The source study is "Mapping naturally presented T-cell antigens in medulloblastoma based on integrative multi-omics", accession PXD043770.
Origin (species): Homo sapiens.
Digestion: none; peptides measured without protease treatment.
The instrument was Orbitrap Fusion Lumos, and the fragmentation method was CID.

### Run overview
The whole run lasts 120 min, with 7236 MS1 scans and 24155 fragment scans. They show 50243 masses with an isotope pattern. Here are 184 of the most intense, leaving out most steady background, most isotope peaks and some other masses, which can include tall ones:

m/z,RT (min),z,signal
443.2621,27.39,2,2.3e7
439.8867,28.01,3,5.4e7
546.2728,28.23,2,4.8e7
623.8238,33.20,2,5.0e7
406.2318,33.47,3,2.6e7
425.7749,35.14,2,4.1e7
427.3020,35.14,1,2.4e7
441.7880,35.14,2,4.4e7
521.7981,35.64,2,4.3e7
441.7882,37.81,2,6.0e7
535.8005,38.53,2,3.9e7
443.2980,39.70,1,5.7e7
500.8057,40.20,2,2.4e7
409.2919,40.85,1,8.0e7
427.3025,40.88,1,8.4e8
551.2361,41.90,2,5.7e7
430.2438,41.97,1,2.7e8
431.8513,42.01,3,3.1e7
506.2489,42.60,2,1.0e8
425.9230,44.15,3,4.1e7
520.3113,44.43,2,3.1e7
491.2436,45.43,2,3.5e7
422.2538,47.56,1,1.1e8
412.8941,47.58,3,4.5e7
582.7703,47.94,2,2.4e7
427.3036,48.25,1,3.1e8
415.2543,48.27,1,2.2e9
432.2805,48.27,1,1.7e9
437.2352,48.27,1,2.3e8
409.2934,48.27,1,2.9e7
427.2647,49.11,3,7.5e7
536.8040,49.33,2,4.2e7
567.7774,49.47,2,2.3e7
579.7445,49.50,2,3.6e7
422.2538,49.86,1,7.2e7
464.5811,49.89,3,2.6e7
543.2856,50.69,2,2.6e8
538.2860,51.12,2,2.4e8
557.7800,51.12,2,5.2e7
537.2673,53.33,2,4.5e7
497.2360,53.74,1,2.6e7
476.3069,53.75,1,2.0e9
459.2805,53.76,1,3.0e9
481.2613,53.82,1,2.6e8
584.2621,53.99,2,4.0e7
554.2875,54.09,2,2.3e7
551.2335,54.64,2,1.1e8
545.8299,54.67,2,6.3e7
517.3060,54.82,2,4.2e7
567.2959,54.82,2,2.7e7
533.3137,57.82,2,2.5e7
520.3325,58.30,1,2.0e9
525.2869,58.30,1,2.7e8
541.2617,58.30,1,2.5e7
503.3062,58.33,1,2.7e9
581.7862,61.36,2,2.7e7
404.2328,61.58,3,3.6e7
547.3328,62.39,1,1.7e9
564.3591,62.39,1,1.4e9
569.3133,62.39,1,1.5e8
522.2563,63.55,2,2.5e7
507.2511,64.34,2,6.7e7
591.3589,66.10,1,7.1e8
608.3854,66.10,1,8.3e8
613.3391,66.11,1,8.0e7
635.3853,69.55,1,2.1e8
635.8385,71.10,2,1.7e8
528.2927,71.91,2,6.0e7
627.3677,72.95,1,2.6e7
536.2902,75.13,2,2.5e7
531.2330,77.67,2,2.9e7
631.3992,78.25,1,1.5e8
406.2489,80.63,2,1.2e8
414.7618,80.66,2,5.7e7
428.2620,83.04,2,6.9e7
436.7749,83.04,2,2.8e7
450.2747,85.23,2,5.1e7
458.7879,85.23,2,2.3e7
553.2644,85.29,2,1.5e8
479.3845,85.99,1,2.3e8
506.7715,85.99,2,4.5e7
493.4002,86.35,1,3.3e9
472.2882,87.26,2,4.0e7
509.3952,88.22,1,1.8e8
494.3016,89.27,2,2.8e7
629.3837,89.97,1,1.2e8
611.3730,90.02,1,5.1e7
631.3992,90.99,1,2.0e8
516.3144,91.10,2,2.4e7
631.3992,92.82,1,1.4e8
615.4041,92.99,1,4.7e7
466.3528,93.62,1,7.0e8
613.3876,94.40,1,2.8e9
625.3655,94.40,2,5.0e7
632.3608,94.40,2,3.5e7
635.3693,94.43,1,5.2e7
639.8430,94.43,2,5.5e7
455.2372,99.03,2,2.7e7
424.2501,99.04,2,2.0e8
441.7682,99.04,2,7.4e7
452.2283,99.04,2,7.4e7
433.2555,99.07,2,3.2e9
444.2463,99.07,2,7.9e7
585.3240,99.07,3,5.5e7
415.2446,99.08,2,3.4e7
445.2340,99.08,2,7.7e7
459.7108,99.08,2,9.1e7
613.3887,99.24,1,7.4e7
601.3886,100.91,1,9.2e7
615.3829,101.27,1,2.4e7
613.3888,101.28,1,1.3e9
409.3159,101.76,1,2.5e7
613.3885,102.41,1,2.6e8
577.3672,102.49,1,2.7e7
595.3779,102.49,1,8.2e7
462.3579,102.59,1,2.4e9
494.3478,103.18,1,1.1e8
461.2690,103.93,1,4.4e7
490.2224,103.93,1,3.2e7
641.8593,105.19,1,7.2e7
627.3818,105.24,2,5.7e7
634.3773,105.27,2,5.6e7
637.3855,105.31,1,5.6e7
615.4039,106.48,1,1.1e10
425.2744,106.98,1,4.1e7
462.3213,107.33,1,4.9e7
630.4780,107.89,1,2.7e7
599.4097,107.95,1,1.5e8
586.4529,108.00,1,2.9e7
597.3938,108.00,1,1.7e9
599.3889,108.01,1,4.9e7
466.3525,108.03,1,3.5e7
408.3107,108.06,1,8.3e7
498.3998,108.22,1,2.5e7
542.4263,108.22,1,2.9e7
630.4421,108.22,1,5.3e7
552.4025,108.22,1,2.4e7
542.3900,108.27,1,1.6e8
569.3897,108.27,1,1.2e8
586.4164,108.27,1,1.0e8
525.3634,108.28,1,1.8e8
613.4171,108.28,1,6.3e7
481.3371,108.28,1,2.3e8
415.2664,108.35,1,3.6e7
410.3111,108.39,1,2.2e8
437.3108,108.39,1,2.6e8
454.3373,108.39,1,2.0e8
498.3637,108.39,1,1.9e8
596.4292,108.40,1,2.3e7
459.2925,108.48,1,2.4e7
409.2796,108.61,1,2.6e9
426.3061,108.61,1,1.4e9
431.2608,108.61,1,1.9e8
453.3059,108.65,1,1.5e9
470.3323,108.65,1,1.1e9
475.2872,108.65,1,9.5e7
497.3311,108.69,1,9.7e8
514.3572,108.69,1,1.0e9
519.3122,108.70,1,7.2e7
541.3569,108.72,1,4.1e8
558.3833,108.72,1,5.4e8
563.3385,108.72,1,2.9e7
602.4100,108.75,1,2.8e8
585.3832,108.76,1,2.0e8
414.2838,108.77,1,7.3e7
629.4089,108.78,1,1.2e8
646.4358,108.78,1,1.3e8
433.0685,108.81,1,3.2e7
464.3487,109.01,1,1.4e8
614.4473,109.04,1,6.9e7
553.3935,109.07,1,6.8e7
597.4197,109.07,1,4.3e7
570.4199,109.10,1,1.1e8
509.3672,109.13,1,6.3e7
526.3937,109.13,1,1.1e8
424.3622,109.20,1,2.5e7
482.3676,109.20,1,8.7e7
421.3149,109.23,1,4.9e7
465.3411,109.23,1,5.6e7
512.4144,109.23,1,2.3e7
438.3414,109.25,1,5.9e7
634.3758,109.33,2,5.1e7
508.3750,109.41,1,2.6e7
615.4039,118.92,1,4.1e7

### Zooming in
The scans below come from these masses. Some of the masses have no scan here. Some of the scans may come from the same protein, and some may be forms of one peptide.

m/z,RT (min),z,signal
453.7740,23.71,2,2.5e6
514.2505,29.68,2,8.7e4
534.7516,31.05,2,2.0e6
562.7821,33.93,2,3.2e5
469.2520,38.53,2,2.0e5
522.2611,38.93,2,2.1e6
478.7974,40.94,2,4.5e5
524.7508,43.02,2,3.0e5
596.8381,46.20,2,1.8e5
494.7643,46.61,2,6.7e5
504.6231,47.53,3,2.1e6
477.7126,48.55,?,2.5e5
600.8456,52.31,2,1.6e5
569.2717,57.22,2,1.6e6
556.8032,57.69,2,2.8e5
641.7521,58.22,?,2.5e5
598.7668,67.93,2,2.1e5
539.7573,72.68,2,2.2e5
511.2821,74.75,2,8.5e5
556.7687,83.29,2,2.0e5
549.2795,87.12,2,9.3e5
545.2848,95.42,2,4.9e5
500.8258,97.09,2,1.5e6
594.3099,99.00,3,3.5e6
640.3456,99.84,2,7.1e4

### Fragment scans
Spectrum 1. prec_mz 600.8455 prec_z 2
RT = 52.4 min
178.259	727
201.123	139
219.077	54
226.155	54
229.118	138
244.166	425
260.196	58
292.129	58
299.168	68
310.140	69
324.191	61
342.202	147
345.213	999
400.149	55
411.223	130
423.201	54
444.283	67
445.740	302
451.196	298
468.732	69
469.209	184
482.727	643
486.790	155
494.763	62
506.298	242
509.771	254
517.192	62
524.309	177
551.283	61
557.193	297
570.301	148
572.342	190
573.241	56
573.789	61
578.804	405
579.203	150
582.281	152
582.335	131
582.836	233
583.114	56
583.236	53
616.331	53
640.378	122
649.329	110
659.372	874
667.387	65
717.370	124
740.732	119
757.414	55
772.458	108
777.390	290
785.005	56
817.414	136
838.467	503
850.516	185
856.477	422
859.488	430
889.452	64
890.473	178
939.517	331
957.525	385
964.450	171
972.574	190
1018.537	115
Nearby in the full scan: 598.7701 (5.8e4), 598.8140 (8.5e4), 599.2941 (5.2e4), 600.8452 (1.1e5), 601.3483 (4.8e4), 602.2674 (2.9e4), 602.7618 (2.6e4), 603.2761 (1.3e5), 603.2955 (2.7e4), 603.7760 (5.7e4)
Assigned peaks:
* 244.166 = y2 +PK
* 345.213 = y3 +T
* 444.283 = y4 +V
* 572.342 = y5 +Q
* 659.372 = y6 +S
* 772.458 = y7 +L
* 859.488 = y8 +S
* 972.574 = y9 +I
* 486.790 = y9++
* 229.118 = b2 +EV
* 342.202 = b3 +I
* 757.414 = b7
* 856.477 = b8 +V
* 957.525 = b9 +T
* 226.155 = y2-H2O
* 324.191 = b3-H2O
* 411.223 = b4-H2O
* 524.309 = b5-H2O
* 838.467 = b8-H2O
* 939.517 = b9-H2O
* 201.123 = a2
Possible peptides:
1) EVISLSQVTPK (confident)
Source protein: Dynamin-like GTPase OPA1, mitochondrial (OPA1, O60313)

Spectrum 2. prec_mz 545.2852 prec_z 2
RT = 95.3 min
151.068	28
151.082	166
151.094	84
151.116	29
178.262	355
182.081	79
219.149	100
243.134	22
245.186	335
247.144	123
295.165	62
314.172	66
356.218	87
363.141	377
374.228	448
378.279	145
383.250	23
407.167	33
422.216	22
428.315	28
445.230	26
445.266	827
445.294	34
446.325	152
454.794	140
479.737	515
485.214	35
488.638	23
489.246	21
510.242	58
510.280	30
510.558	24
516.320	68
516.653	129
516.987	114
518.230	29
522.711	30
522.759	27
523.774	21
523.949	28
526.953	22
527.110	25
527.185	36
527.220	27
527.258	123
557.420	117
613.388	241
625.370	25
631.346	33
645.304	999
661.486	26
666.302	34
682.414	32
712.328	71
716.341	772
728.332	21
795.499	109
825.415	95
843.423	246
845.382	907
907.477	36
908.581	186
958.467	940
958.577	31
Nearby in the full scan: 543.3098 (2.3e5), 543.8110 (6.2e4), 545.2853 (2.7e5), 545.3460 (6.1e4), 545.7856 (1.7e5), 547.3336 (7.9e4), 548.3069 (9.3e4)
Assigned peaks:
* 245.186 = y2 +IL
* 374.228 = y3 +E
* 445.266 = y4 +A
* 631.346 = y5 +W
* 843.423 = y7 +PD
* 247.144 = b2 +FV
* 645.304 = b5 +PDW
* 716.341 = b6 +A
* 845.382 = b7 +E
* 958.467 = b8 +I
* 356.218 = y3-H2O
* 825.415 = y7-H2O
* 219.149 = a2
* 243.134 = internal EI
* 314.172 = internal AEI
* 712.328 = internal PDWAEI
Possible peptides:
1) FVPDWAEIL (confident)
Source protein: Spatacsin (SPG11, Q96JI7)

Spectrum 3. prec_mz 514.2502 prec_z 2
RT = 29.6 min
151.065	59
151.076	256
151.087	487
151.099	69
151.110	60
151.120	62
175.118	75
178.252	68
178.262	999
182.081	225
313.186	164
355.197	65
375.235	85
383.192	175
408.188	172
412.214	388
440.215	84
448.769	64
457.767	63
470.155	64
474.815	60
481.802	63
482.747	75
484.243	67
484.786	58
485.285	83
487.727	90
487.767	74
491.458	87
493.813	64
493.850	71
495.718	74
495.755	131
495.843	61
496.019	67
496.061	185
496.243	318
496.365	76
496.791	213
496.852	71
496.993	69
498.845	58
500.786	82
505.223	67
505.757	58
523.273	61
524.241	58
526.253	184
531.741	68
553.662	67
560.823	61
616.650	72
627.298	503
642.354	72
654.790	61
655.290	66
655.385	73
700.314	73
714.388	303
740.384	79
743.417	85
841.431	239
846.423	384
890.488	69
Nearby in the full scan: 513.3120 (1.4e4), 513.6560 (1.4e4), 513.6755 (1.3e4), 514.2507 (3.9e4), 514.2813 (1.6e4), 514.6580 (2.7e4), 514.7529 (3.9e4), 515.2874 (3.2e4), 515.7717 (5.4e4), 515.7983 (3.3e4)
Assigned peaks:
* 182.081 = y1 +Y
* 526.253 = y4 +SEK
* 627.298 = y5 +T
* 740.384 = y6 +I
* 841.431 = y7 +T
* 846.423 = b8
* 412.214 = y7-H2O++
* 383.192 = b4-H2O
* 484.243 = b5-H2O
* 700.314 = b7-H2O
Possible peptides:
1) GETITSEKY (confident)
Source protein: Histone-lysine N-methyltransferase SETMAR (SETMAR, Q53H47)

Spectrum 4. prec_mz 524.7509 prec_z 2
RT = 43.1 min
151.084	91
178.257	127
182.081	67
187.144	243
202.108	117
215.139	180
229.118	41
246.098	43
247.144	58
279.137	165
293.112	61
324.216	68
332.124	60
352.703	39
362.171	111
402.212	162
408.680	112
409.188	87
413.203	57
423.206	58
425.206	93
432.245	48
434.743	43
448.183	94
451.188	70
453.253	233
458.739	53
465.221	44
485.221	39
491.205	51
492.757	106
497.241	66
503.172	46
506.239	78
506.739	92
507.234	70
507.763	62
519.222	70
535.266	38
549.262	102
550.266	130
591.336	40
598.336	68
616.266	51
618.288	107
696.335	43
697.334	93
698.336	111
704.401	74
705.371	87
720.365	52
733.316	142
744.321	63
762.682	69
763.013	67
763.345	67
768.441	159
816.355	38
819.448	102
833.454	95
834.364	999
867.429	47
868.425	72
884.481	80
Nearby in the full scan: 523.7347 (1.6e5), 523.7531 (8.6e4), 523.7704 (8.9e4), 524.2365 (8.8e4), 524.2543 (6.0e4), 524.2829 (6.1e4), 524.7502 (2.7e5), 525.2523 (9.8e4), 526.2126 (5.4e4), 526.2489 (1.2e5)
Assigned peaks:
* 182.081 = y1 +Y
* 448.183 = y3 +HE
* 519.222 = y4 +A
* 618.288 = y5 +V
* 733.316 = y6 +D
* 834.364 = y7 +T
* 215.139 = b2 +TL
* 867.429 = b8
* 293.112 = y2-H2O
* 816.355 = y7-H2O
* 408.680 = y7-H2O++
* 465.221 = y8-H2O++
* 413.203 = b4-H2O
* 720.365 = b7-H2O
* 425.206 = b8-H2O++
* 187.144 = a2
Possible peptides:
1) TLTDVAHEY (confident)
Source protein: STAGA complex 65 subunit gamma (SUPT7L, O94864)

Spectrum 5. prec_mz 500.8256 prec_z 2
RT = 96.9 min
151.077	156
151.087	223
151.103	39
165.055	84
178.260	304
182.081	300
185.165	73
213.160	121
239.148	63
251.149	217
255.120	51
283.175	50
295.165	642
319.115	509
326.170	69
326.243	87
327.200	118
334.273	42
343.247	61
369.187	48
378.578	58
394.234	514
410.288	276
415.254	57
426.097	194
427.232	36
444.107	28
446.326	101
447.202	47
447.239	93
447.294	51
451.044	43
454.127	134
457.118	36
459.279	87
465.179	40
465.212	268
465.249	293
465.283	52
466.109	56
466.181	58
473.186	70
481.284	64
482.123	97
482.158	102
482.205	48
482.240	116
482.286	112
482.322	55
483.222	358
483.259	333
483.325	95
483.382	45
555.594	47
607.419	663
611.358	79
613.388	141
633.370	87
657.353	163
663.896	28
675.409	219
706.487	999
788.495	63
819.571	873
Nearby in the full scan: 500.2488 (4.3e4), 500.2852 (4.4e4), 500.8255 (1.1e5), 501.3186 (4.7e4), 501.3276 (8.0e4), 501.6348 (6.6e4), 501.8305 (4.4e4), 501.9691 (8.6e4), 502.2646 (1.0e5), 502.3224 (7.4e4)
Assigned peaks:
* 182.081 = y1 +Y
* 295.165 = y2 +L
* 394.234 = y3 +V
* 675.409 = y6 +PLA
* 788.495 = y7 +L
* 213.160 = b2 +VI
* 326.243 = b3 +L
* 607.419 = b6 +PLA
* 706.487 = b7 +V
* 819.571 = b8 +L
* 185.165 = a2
Possible peptides:
1) VILPLAVLY (confident)
Source protein: ATP-binding cassette sub-family C member 3 (ABCC3, O15438)

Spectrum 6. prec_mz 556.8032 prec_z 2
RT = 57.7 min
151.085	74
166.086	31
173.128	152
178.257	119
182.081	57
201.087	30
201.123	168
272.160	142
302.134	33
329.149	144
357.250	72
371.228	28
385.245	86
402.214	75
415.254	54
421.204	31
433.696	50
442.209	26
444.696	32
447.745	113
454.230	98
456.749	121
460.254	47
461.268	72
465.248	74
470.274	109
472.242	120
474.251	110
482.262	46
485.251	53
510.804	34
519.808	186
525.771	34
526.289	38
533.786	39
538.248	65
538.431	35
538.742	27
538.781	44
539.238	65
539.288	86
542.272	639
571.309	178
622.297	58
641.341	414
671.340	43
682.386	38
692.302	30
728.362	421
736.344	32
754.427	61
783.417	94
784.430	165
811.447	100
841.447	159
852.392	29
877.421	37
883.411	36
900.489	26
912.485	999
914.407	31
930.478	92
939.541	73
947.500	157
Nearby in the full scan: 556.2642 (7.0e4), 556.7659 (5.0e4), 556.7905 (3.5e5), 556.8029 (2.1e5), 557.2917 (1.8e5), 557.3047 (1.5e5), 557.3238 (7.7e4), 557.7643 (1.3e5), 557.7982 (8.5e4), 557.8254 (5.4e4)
Assigned peaks:
* 671.340 = y5
* 728.362 = y6 +G
* 841.447 = y7 +I
* 912.485 = y8 +A
* 456.749 = y8++
* 201.123 = b2 +TV
* 272.160 = b3 +A
* 385.245 = b4 +I
* 539.288 = b6-H2O
* 173.128 = a2
* 357.250 = a4
Possible peptides:
1) TVAIGDVYFK (fairly confident)
Source protein: Zinc finger and BTB domain-containing protein 25 (ZBTB25, P24278) (or a close relative)
Probably mixed in: AETGLVGRYF (2+), giving y1 166.086, b2 201.087, b3 302.134, y2 329.149, b5 472.242, y3 485.251, y4 542.272, b6 571.309, y5 641.341, y6 754.427, b8 784.430, y7 811.447, b9 947.500

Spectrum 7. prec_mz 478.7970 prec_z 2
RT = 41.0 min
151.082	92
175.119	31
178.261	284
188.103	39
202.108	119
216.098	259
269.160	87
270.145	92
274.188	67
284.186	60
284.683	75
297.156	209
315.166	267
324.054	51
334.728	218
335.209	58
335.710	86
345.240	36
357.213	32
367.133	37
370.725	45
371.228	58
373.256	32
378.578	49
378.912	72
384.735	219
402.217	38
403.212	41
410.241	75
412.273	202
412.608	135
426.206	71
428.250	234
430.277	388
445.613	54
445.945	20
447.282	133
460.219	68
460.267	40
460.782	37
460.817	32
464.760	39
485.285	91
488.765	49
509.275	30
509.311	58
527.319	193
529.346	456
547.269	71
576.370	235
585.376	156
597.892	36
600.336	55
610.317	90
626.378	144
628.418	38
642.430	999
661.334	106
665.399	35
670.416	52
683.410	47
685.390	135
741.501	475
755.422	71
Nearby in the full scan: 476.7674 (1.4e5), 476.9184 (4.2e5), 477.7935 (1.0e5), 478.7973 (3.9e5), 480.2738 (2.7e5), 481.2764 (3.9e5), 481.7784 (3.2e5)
Assigned peaks:
* 175.119 = y1 +R
* 274.188 = y2 +V
* 373.256 = y3 +V
* 430.277 = y4 +G
* 529.346 = y5 +V
* 642.430 = y6 +I
* 741.501 = y7 +V
* 216.098 = b2 +NT
* 315.166 = b3 +V
* 428.250 = b4 +I
* 527.319 = b5 +V
* 683.410 = b7 +GV
* 297.156 = b3-H2O
* 410.241 = b4-H2O
* 509.311 = b5-H2O
* 665.399 = b7-H2O
* 188.103 = a2
Possible peptides:
1) NTVIVGVVR (confident)
Source protein: High affinity cAMP-specific and IBMX-insensitive 3',5'-cyclic phosphodiesterase 8A (PDE8A, O60658)

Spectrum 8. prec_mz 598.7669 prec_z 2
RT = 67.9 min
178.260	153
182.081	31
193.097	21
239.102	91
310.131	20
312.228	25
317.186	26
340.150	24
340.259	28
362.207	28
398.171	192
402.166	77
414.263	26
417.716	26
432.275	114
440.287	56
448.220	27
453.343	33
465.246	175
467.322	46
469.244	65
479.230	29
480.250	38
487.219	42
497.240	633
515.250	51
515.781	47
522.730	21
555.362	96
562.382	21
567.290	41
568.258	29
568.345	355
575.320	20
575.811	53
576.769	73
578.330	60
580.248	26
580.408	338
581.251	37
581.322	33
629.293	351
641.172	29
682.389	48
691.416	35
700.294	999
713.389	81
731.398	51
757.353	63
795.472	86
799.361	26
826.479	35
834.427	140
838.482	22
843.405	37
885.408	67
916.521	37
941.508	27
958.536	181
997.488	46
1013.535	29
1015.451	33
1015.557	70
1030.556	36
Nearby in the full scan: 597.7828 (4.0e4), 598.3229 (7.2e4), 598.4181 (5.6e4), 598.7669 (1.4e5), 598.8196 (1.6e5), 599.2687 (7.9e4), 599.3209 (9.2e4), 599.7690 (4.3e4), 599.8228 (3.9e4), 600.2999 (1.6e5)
Assigned peaks:
* 182.081 = y1 +Y
* 700.294 = y6
* 799.361 = y7 +V
* 398.171 = b3 +SFY
* 497.240 = b4 +V
* 1015.451 = b9
* 479.230 = b4-H2O
* 469.244 = a4
Possible peptides:
1) SFYVPSGNYY (fairly confident)
Source protein: Centromere protein C (CENPC, Q03188)
Probably mixed in: VVLQGANLYGY (2+), giving y2 239.102, b3 312.228, y3 402.166, b4 440.287, y4 515.250, b6 568.345, y5 629.293, b7 682.389, y7 757.353, b8 795.472, y8 885.408, b9 958.536, b10 1015.557

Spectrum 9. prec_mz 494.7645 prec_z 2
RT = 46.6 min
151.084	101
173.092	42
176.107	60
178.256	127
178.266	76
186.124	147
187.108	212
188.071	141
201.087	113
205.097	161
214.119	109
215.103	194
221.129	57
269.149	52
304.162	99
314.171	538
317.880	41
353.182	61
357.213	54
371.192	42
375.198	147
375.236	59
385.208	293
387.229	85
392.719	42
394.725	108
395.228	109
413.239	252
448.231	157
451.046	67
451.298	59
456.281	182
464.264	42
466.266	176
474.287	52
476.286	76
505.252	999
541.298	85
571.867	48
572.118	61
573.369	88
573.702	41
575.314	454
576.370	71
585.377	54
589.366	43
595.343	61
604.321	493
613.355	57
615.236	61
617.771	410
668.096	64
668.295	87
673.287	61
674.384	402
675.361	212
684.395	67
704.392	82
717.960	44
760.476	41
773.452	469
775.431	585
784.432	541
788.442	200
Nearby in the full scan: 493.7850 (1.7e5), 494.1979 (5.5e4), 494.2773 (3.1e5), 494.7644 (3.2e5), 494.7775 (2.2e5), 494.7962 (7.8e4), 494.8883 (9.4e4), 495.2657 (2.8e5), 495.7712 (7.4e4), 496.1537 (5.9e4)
Assigned peaks:
* 205.097 = y1 +W
* 448.231 = y3 +SR
* 505.252 = y4 +G
* 604.321 = y5 +V
* 675.361 = y6 +A
* 788.442 = y7 +L
* 394.725 = y7++
* 201.087 = b2 +AE
* 314.171 = b3 +L
* 385.208 = b4 +A
* 541.298 = b6 +VG
* 784.432 = b8 +SR
* 392.719 = b8++
* 466.266 = b5-H2O
* 173.092 = a2
* 357.213 = a4
* 395.228 = y7++ iso1
Possible peptides:
1) AELAVGSRW (confident)
Source protein: Calcium uptake protein 1, mitochondrial (MICU1, Q9BPX6)
Probably mixed in: DVVVSLAER (2+), giving b2 215.103, y2 304.162, y3 375.198, b4 413.239, y5 575.314, b6 613.355, y6 674.384, b7 684.395, y7 773.452

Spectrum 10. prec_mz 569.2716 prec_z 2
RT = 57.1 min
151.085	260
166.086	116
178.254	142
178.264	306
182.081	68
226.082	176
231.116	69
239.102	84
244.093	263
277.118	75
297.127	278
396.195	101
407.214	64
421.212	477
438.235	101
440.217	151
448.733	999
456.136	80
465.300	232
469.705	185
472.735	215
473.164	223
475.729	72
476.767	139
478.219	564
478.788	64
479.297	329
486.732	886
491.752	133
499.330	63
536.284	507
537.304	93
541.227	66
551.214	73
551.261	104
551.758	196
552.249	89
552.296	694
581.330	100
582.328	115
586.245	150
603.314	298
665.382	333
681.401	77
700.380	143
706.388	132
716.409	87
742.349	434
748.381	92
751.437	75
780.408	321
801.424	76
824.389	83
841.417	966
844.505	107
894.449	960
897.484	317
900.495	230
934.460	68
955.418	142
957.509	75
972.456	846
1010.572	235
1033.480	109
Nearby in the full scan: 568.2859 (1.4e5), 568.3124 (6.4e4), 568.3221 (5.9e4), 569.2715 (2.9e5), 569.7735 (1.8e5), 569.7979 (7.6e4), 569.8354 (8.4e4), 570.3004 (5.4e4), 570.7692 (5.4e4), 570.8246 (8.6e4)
Assigned peaks:
* 166.086 = y1 +F
* 297.127 = y2 +M
* 396.195 = y3 +V
* 552.296 = y4 +R
* 665.382 = y5 +I
* 780.408 = y6 +D
* 894.449 = y7 +N
* 244.093 = b2 +NE
* 473.164 = b4 +ND
* 586.245 = b5 +I
* 742.349 = b6 +R
* 841.417 = b7 +V
* 421.212 = b7++
* 972.456 = b8 +M
* 486.732 = b8++
* 226.082 = b2-H2O
* 456.136 = b4-NH3
* 824.389 = b7-NH3
* 478.219 = b8-NH3++
* 231.116 = internal VM
Possible peptides:
1) NENDIRVMF (confident)
Source protein: CUGBP Elav-like family member 2 (CELF2, O95319)

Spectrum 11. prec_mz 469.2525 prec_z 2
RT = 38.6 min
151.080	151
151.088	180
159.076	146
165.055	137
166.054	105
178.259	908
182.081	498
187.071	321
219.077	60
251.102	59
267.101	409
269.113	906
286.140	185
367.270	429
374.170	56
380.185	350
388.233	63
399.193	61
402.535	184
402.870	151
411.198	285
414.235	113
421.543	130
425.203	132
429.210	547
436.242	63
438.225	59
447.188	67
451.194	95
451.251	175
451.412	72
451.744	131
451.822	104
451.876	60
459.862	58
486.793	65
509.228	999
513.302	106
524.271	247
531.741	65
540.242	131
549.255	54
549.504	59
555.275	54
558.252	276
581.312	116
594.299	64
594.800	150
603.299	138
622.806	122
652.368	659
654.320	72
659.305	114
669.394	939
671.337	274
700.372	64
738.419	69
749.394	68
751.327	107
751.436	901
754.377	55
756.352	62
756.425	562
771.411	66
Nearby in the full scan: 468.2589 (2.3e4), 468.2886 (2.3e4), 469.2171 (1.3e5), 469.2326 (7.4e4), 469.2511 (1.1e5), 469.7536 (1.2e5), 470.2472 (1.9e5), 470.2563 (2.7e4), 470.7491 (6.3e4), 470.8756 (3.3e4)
Assigned peaks:
* 182.081 = y1 +Y
* 269.113 = y2 +S
* 425.203 = y4 +GV
* 524.271 = y5 +V
* 652.368 = y6 +K
* 751.436 = y7 +V
* 187.071 = b2 +GE
* 286.140 = b3 +V
* 414.235 = b4 +K
* 513.302 = b5 +V
* 669.394 = b7 +GV
* 756.425 = b8 +S
* 251.102 = y2-H2O
* 738.419 = b8-H2O
* 159.076 = a2
Possible peptides:
1) GEVKVGVSY (confident)
Source protein: Adenylosuccinate synthetase isozyme 1 (ADSS1, Q8N142)

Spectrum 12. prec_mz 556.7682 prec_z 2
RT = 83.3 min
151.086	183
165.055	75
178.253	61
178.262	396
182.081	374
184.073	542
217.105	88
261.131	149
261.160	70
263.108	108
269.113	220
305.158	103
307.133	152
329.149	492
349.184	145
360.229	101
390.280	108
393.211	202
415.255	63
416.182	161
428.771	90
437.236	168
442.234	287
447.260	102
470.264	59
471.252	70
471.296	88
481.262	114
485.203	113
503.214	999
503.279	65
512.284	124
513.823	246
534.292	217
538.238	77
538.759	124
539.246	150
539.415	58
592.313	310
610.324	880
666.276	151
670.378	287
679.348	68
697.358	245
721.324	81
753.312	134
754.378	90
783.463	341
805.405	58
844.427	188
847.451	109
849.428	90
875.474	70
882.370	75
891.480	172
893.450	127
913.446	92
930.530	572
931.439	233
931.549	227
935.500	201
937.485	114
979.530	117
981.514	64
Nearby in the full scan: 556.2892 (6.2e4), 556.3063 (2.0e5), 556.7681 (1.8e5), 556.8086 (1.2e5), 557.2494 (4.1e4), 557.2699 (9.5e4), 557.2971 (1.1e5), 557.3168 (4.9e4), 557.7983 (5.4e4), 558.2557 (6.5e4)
Assigned peaks:
* 182.081 = y1 +Y
* 269.113 = y2 +S
* 416.182 = y3 +F
* 503.214 = y4 +S
* 666.276 = y5 +Y
* 753.312 = y6 +S
* 360.229 = b3 +VLF
* 447.260 = b4 +S
* 610.324 = b5 +Y
* 697.358 = b6 +S
* 844.427 = b7 +F
* 485.203 = y4-H2O
* 882.370 = y7-H2O
* 592.313 = b5-H2O
* 679.348 = b6-H2O
* 913.446 = b8-H2O
Possible peptides:
1) VLFSYSFSY (confident)
Source protein: ATP synthase F(0) complex subunit f, mitochondrial (ATP5MF, P56134)

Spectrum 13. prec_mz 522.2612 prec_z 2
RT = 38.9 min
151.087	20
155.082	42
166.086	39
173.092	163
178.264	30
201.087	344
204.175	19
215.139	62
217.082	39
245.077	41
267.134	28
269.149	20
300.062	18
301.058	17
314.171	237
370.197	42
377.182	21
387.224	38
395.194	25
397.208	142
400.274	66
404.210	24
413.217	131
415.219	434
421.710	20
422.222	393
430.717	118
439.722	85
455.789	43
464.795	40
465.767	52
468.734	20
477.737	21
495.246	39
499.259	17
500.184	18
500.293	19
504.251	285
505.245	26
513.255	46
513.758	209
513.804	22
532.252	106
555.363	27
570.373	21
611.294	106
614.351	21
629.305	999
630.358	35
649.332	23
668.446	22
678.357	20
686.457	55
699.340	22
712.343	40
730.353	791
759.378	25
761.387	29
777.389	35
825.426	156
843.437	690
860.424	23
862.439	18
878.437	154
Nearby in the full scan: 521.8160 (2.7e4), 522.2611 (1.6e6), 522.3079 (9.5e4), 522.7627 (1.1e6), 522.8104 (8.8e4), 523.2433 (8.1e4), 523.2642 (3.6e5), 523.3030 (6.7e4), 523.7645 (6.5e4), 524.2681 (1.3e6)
Assigned peaks:
* 166.086 = y1 +F
* 267.134 = y2 +T
* 395.194 = y3 +Q
* 532.252 = y4 +H
* 629.305 = y5 +P
* 730.353 = y6 +T
* 843.437 = y7 +L
* 422.222 = y7++
* 201.087 = b2 +AE
* 314.171 = b3 +L
* 415.219 = b4 +T
* 649.332 = b6 +PH
* 777.389 = b7 +Q
* 878.437 = b8 +T
* 439.722 = b8++
* 377.182 = y3-H2O
* 611.294 = y5-H2O
* 712.343 = y6-H2O
* 825.426 = y7-H2O
* 413.217 = y7-H2O++
* 477.737 = y8-H2O++
* 397.208 = b4-H2O
* 759.378 = b7-H2O
* 860.424 = b8-H2O
* 430.717 = b8-H2O++
* 173.092 = a2
* 387.224 = a4
* 513.255 = precursor-H2O++
* 215.139 = internal LT
Possible peptides:
1) AELTPHQTF (confident)
Source protein: Dolichyl-diphosphooligosaccharide--protein glycosyltransferase subunit 2 (RPN2, P04844)

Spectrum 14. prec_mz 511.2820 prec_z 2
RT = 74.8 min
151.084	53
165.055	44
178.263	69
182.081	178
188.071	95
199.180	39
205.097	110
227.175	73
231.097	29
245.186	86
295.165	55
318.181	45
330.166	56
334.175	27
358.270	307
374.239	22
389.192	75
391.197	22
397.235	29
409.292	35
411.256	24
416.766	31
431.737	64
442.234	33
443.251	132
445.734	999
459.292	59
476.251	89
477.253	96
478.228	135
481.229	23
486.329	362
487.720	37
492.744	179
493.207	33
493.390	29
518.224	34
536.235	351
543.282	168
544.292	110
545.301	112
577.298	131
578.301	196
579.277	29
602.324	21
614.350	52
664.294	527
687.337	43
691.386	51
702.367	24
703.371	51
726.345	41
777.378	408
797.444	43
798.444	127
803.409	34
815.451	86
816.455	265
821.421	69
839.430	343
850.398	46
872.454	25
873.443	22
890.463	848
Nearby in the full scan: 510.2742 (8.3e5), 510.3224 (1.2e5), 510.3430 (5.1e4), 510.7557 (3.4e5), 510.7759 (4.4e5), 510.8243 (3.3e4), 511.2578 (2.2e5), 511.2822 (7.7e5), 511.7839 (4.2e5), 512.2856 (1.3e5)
Assigned peaks:
* 245.186 = y2 +IL
* 358.270 = y3 +L
* 486.329 = y4 +Q
* 536.235 = b5
* 664.294 = b6 +Q
* 777.378 = b7 +L
* 890.463 = b8 +I
* 227.175 = y2-H2O
* 518.224 = b5-H2O
* 872.454 = b8-H2O
* 873.443 = b8-NH3
Possible peptides:
1) YASDVQLIL (leaning)
2) SVDSFQIIL (doubtful)
Source protein: Ras association domain-containing protein 8 (RASSF8, Q8NHQ8), if the peptide is right
Probably mixed in: TEVITGTLW (2+), giving y1 205.097, b2 231.097, y2 318.181, b3 330.166, b4 443.251, y4 476.251, y5 577.298, b7 702.367, b8 815.451

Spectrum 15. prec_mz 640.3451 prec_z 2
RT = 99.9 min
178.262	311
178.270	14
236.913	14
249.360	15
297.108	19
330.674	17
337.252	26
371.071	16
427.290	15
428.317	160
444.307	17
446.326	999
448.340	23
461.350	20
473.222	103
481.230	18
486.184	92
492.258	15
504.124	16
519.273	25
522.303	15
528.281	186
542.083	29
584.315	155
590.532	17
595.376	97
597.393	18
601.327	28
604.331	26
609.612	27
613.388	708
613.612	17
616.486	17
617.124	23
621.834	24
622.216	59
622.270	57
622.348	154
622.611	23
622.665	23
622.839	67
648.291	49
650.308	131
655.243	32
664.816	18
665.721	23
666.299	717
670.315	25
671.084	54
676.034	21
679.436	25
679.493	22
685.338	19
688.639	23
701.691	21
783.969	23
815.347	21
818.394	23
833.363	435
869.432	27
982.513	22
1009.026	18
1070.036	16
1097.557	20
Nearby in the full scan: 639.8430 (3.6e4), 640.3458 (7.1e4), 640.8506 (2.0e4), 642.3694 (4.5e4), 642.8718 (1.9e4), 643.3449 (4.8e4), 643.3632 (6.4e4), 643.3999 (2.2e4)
Assigned peaks: -
Possible peptides: unknown

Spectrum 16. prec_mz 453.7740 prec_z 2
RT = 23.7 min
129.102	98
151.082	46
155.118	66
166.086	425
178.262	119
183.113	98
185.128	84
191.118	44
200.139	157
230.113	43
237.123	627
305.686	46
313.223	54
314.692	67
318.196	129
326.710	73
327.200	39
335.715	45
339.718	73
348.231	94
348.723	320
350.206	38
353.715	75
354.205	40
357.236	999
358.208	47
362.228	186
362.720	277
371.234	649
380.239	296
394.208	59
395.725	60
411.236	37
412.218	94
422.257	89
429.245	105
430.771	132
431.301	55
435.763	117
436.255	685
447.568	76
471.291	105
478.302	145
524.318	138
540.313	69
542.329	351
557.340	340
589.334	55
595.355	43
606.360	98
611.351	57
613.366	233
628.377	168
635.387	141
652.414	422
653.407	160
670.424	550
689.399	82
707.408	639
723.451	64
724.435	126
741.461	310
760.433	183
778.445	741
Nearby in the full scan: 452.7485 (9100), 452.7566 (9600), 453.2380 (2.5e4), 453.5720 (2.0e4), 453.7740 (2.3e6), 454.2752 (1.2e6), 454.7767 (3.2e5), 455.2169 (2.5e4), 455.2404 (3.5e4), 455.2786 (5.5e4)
Assigned peaks:
* 166.086 = y1 +F
* 237.123 = y2 +A
* 350.206 = y3 +I
* 478.302 = y4 +K
* 606.360 = y5 +Q
* 707.408 = y6 +T
* 354.205 = y6++
* 778.445 = y7 +A
* 200.139 = b2 +KA
* 429.245 = b4 +TQ
* 557.340 = b5 +K
* 670.424 = b6 +I
* 335.715 = b6++
* 741.461 = b7 +A
* 371.234 = b7++
* 589.334 = y5-NH3
* 689.399 = y6-H2O
* 760.433 = y7-H2O
* 183.113 = b2-NH3
* 411.236 = b4-H2O
* 412.218 = b4-NH3
* 540.313 = b5-NH3
* 652.414 = b6-H2O
* 326.710 = b6-H2O++
* 327.200 = b6-NH3++
* 723.451 = b7-H2O
* 724.435 = b7-NH3
* 362.228 = b7-H2O++
* 362.720 = b7-NH3++
* 185.128 = internal IA
* 230.113 = internal TQ
* 313.223 = internal KIA
* 358.208 = internal TQK
* 471.291 = internal TQKI
Possible peptides:
1) KATQKIAF (confident)
Source protein: Complement C1q subcomponent subunit B (C1QB, P02746)

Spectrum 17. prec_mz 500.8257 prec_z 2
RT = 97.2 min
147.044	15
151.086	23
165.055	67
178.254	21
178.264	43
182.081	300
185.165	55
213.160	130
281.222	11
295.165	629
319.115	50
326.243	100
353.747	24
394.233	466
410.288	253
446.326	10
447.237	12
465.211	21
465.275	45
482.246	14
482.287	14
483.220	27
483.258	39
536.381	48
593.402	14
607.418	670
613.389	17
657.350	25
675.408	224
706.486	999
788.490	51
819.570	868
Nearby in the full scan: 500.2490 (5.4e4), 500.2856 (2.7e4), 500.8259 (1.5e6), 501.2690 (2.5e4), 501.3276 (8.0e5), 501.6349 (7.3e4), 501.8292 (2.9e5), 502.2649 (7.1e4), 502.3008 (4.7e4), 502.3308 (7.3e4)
The same precursor as scan 5 and at about the same time. The peaks in common include that scan's b6, b7, b8, y1, y2, y3, y6 and y7.
Assigned peaks:
* 182.081 = y1 +Y
* 295.165 = y2 +L
* 394.233 = y3 +V
* 465.275 = y4 +A
* 675.408 = y6 +PL
* 788.490 = y7 +L
* 213.160 = b2 +VI
* 326.243 = b3 +L
* 536.381 = b5 +PL
* 607.418 = b6 +A
* 706.486 = b7 +V
* 819.570 = b8 +L
* 185.165 = a2
Possible peptides:
1) VILPLAVLY (leaning)
2) IVIPLGIIY (doubtful)
Source protein: ATP-binding cassette sub-family C member 3 (ABCC3, O15438), if the peptide is right

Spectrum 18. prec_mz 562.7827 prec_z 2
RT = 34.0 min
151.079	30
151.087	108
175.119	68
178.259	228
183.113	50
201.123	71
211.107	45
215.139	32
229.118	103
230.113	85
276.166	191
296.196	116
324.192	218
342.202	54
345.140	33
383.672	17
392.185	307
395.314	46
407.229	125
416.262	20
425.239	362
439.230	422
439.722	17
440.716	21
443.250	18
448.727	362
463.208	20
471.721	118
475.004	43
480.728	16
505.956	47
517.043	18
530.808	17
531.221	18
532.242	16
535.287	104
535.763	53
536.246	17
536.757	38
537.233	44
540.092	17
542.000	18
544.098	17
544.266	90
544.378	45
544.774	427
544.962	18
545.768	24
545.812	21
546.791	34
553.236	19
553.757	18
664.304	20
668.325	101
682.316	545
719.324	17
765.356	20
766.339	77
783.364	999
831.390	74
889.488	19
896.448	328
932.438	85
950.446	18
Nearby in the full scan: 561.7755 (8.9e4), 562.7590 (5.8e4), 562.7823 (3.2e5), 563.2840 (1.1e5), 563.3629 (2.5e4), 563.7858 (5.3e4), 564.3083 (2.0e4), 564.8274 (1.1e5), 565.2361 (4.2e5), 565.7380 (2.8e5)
Assigned peaks:
* 175.119 = y1 +R
* 276.166 = y2 +T
* 439.230 = y3 +Y
* 682.316 = y5 +QD
* 783.364 = y6 +T
* 392.185 = y6++
* 896.448 = y7 +I
* 448.727 = y7++
* 229.118 = b2 +EV
* 342.202 = b3 +I
* 443.250 = b4 +T
* 950.446 = b8
* 536.246 = y4-H2O
* 537.233 = y4-NH3
* 664.304 = y5-H2O
* 765.356 = y6-H2O
* 766.339 = y6-NH3
* 383.672 = y6-NH3++
* 439.722 = y7-H2O++
* 211.107 = b2-H2O
* 324.192 = b3-H2O
* 425.239 = b4-H2O
* 668.325 = b6-H2O
* 831.390 = b7-H2O
* 932.438 = b8-H2O
* 201.123 = a2
* 215.139 = internal IT
* 230.113 = internal TQ
* 345.140 = internal TQD
Possible peptides:
1) EVITQDYTR (confident)
Source protein: Nuclear receptor corepressor 2 (NCOR2, Q9Y618)

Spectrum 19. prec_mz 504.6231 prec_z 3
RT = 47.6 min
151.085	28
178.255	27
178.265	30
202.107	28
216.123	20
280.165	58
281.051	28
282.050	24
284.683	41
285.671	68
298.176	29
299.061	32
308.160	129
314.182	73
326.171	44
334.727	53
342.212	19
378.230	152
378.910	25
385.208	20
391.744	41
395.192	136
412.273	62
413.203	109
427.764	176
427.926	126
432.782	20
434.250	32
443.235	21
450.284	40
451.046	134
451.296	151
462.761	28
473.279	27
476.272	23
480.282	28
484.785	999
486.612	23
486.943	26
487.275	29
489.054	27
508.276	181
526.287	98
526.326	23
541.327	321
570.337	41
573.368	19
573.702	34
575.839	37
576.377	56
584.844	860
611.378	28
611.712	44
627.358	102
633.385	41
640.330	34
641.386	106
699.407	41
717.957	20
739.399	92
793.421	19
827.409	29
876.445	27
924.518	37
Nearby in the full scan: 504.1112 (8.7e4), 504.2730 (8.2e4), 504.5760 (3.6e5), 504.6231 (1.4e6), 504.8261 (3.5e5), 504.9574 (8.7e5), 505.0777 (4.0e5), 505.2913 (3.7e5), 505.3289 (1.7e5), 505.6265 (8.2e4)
Assigned peaks:
* 473.279 = y4
* 570.337 = y5 +P
* 285.671 = y5++
* 627.358 = y6 +G
* 314.182 = y6++
* 378.230 = y7++ +K
* 427.764 = y8++ +V
* 484.785 = y9++ +N
* 541.327 = y10++ +L
* 584.844 = y11++ +S
* 641.386 = y12++ +I
* 427.926 = y12+++
* 476.272 = y9-NH3++
* 575.839 = y11-H2O++
* 326.171 = b3-H2O
* 413.203 = b4-H2O
* 526.287 = b5-H2O
* 640.330 = b6-H2O
* 739.399 = b7-H2O
* 434.250 = b8-H2O++
* 924.518 = b9-H2O
* 462.761 = b9-H2O++
* 342.212 = internal NVK
Possible peptides:
1) ETISLNVKGPGLQR (confident)
Source protein: Dynamin-like GTPase OPA1, mitochondrial (OPA1, O60313)

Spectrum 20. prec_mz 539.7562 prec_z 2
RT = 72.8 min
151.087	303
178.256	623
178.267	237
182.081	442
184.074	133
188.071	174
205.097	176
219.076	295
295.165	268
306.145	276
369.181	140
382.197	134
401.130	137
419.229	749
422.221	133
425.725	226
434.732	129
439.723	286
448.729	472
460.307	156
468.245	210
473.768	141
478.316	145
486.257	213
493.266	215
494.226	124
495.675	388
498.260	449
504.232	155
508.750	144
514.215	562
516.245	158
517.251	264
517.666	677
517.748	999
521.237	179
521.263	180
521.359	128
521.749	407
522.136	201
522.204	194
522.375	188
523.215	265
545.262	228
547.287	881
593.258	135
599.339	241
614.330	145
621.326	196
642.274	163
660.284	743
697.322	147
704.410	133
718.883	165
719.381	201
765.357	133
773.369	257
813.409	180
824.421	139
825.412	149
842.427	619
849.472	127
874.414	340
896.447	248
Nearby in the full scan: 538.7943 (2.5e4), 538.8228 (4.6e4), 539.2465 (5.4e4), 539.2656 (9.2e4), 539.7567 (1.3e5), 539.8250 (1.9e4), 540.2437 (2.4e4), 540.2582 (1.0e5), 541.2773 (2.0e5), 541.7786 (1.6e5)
Assigned peaks:
* 205.097 = y1 +W
* 306.145 = y2 +T
* 419.229 = y3 +L
* 547.287 = y4 +Q
* 660.284 = b6
* 773.369 = b7 +L
* 874.414 = b8 +T
* 401.130 = b4-H2O
* 514.215 = b5-H2O
* 642.274 = b6-H2O
Possible peptides:
1) SDSEIQLTW (confident)
Source protein: Tyrosine-protein kinase receptor Tie-1 (TIE1, P35590)

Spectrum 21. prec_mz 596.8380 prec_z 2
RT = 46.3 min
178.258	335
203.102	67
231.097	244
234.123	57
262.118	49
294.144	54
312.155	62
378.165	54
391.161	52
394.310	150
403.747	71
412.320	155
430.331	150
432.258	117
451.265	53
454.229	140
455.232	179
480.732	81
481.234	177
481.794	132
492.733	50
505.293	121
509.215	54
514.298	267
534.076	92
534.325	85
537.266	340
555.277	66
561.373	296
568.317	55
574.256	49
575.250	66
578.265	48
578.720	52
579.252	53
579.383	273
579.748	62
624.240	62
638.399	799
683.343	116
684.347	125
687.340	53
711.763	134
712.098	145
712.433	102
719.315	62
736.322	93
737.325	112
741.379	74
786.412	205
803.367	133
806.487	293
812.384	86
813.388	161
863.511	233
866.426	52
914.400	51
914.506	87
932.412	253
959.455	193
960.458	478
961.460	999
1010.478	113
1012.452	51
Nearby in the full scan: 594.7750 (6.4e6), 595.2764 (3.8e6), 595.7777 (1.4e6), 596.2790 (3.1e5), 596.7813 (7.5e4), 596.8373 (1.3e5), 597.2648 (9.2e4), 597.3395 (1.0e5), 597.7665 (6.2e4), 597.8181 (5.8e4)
Assigned peaks:
* 638.399 = y6
* 806.487 = y8 +PA
* 403.747 = y8++
* 863.511 = y9 +G
* 432.258 = y9++
* 481.794 = y10++ +V
* 231.097 = b2 +ET
* 555.277 = b6
* 312.155 = b3-H2O
* 537.266 = b6-H2O
* 203.102 = a2
Possible peptides:
1) ETVGPAPPGVLR (fairly confident)
Source protein: Proto-oncogene FRAT1 (FRAT1, Q92837)

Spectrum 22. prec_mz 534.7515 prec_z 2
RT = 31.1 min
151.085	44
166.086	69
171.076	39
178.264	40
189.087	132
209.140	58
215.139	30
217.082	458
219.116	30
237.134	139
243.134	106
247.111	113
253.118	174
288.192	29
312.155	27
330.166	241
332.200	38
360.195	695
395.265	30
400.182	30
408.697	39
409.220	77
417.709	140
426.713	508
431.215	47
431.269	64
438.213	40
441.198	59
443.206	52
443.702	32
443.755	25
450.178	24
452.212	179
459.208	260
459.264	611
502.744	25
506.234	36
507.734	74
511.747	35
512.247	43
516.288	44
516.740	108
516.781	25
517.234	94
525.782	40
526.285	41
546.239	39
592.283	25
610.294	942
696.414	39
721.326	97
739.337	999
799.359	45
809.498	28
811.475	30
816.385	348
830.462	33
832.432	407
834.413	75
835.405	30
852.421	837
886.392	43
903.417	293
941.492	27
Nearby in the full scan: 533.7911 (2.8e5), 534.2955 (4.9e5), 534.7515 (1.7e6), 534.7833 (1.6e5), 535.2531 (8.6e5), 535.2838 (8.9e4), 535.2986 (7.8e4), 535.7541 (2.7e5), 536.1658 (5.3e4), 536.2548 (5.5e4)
Assigned peaks:
* 166.086 = y1 +F
* 253.118 = y2 +S
* 409.220 = y3 +R
* 610.294 = y5 +SN
* 739.337 = y6 +E
* 852.421 = y7 +I
* 426.713 = y7++
* 217.082 = b2 +SE
* 330.166 = b3 +I
* 459.208 = b4 +E
* 546.239 = b5 +S
* 816.385 = b7 +NR
* 408.697 = b7++
* 903.417 = b8 +S
* 452.212 = b8++
* 506.234 = y4-NH3
* 592.283 = y5-H2O
* 721.326 = y6-H2O
* 834.413 = y7-H2O
* 417.709 = y7-H2O++
* 312.155 = b3-H2O
* 441.198 = b4-H2O
* 799.359 = b7-NH3
* 400.182 = b7-NH3++
* 886.392 = b8-NH3
* 443.206 = b8-H2O++
* 443.702 = b8-NH3++
* 189.087 = a2
* 431.215 = a4
* 215.139 = internal EI-CO
* 243.134 = internal EI
Possible peptides:
1) SEIESNRSF (confident)
Source protein: Tight junction protein 2 (TJP2, Q9UDY2)

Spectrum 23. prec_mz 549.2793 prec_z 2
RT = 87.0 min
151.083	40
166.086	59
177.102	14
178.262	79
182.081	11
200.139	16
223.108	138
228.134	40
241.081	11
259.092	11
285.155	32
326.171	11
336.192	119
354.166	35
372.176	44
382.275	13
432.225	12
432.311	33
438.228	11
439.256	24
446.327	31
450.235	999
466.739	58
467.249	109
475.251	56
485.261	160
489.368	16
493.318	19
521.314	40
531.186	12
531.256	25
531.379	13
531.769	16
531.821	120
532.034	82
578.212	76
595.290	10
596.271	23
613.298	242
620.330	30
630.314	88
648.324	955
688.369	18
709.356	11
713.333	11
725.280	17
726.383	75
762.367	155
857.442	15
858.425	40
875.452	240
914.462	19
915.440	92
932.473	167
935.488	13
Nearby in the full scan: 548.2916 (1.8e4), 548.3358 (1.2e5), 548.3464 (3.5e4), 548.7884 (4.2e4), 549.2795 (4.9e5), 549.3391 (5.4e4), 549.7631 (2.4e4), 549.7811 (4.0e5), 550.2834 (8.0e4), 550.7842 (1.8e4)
Assigned peaks:
* 166.086 = y1 +F
* 223.108 = y2 +G
* 336.192 = y3 +L
* 450.235 = y4 +N
* 613.298 = y5 +Y
* 726.383 = y6 +L
* 259.092 = b2 +EE
* 372.176 = b3 +I
* 485.261 = b4 +L
* 648.324 = b5 +Y
* 762.367 = b6 +N
* 875.452 = b7 +L
* 932.473 = b8 +G
* 432.225 = y4-H2O
* 596.271 = y5-NH3
* 709.356 = y6-NH3
* 241.081 = b2-H2O
* 354.166 = b3-H2O
* 467.249 = b4-H2O
* 630.314 = b5-H2O
* 857.442 = b7-H2O
* 858.425 = b7-NH3
* 914.462 = b8-H2O
* 915.440 = b8-NH3
* 620.330 = a5
* 200.139 = internal NL-CO
* 228.134 = internal NL
* 285.155 = internal NLG
Possible peptides:
1) EEILYNLGF (confident)
Source protein: Protein ITPRID2 (ITPRID2, P28290)

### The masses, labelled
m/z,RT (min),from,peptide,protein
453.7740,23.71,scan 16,KATQKIAF,C1QB
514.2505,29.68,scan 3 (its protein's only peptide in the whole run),GETITSEKY,SETMAR (rests on one peptide)
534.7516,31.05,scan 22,SEIESNRSF,TJP2
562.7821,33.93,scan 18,EVITQDYTR,NCOR2
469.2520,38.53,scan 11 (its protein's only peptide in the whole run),GEVKVGVSY,ADSS1 (rests on one peptide)
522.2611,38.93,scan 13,AELTPHQTF,RPN2
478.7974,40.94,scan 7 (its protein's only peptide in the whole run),NTVIVGVVR,PDE8A (rests on one peptide)
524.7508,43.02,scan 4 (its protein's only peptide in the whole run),TLTDVAHEY,SUPT7L (rests on one peptide)
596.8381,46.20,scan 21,ETVGPAPPGVLR,FRAT1
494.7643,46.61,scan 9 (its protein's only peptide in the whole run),AELAVGSRW,MICU1 (rests on one peptide)
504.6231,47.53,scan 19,ETISLNVKGPGLQR,OPA1
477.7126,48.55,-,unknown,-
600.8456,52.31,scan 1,EVISLSQVTPK,OPA1
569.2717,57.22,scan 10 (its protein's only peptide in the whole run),NENDIRVMF,CELF2 (rests on one peptide)
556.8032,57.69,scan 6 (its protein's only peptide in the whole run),TVAIGDVYFK,ZBTB25 (or a close relative) (rests on one peptide)
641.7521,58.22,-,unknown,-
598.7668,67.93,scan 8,SFYVPSGNYY,CENPC
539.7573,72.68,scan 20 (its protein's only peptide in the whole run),SDSEIQLTW,TIE1 (rests on one peptide)
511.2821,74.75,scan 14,YASDVQLIL (uncertain),"RASSF8, if the peptide is right"
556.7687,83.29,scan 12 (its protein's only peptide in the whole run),VLFSYSFSY,ATP5MF (rests on one peptide)
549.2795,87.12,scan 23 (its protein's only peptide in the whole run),EEILYNLGF,ITPRID2 (rests on one peptide)
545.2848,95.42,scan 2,FVPDWAEIL,SPG11
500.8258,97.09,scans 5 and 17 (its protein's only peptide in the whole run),VILPLAVLY,ABCC3 (rests on one peptide)
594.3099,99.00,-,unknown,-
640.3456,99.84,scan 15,unknown,-

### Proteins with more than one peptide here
- Scans 1 and 19: 2 peptides of Dynamin-like GTPase OPA1, mitochondrial (OPA1, O60313). These scans cover residues 380-393 and 604-614 of its 960 residues.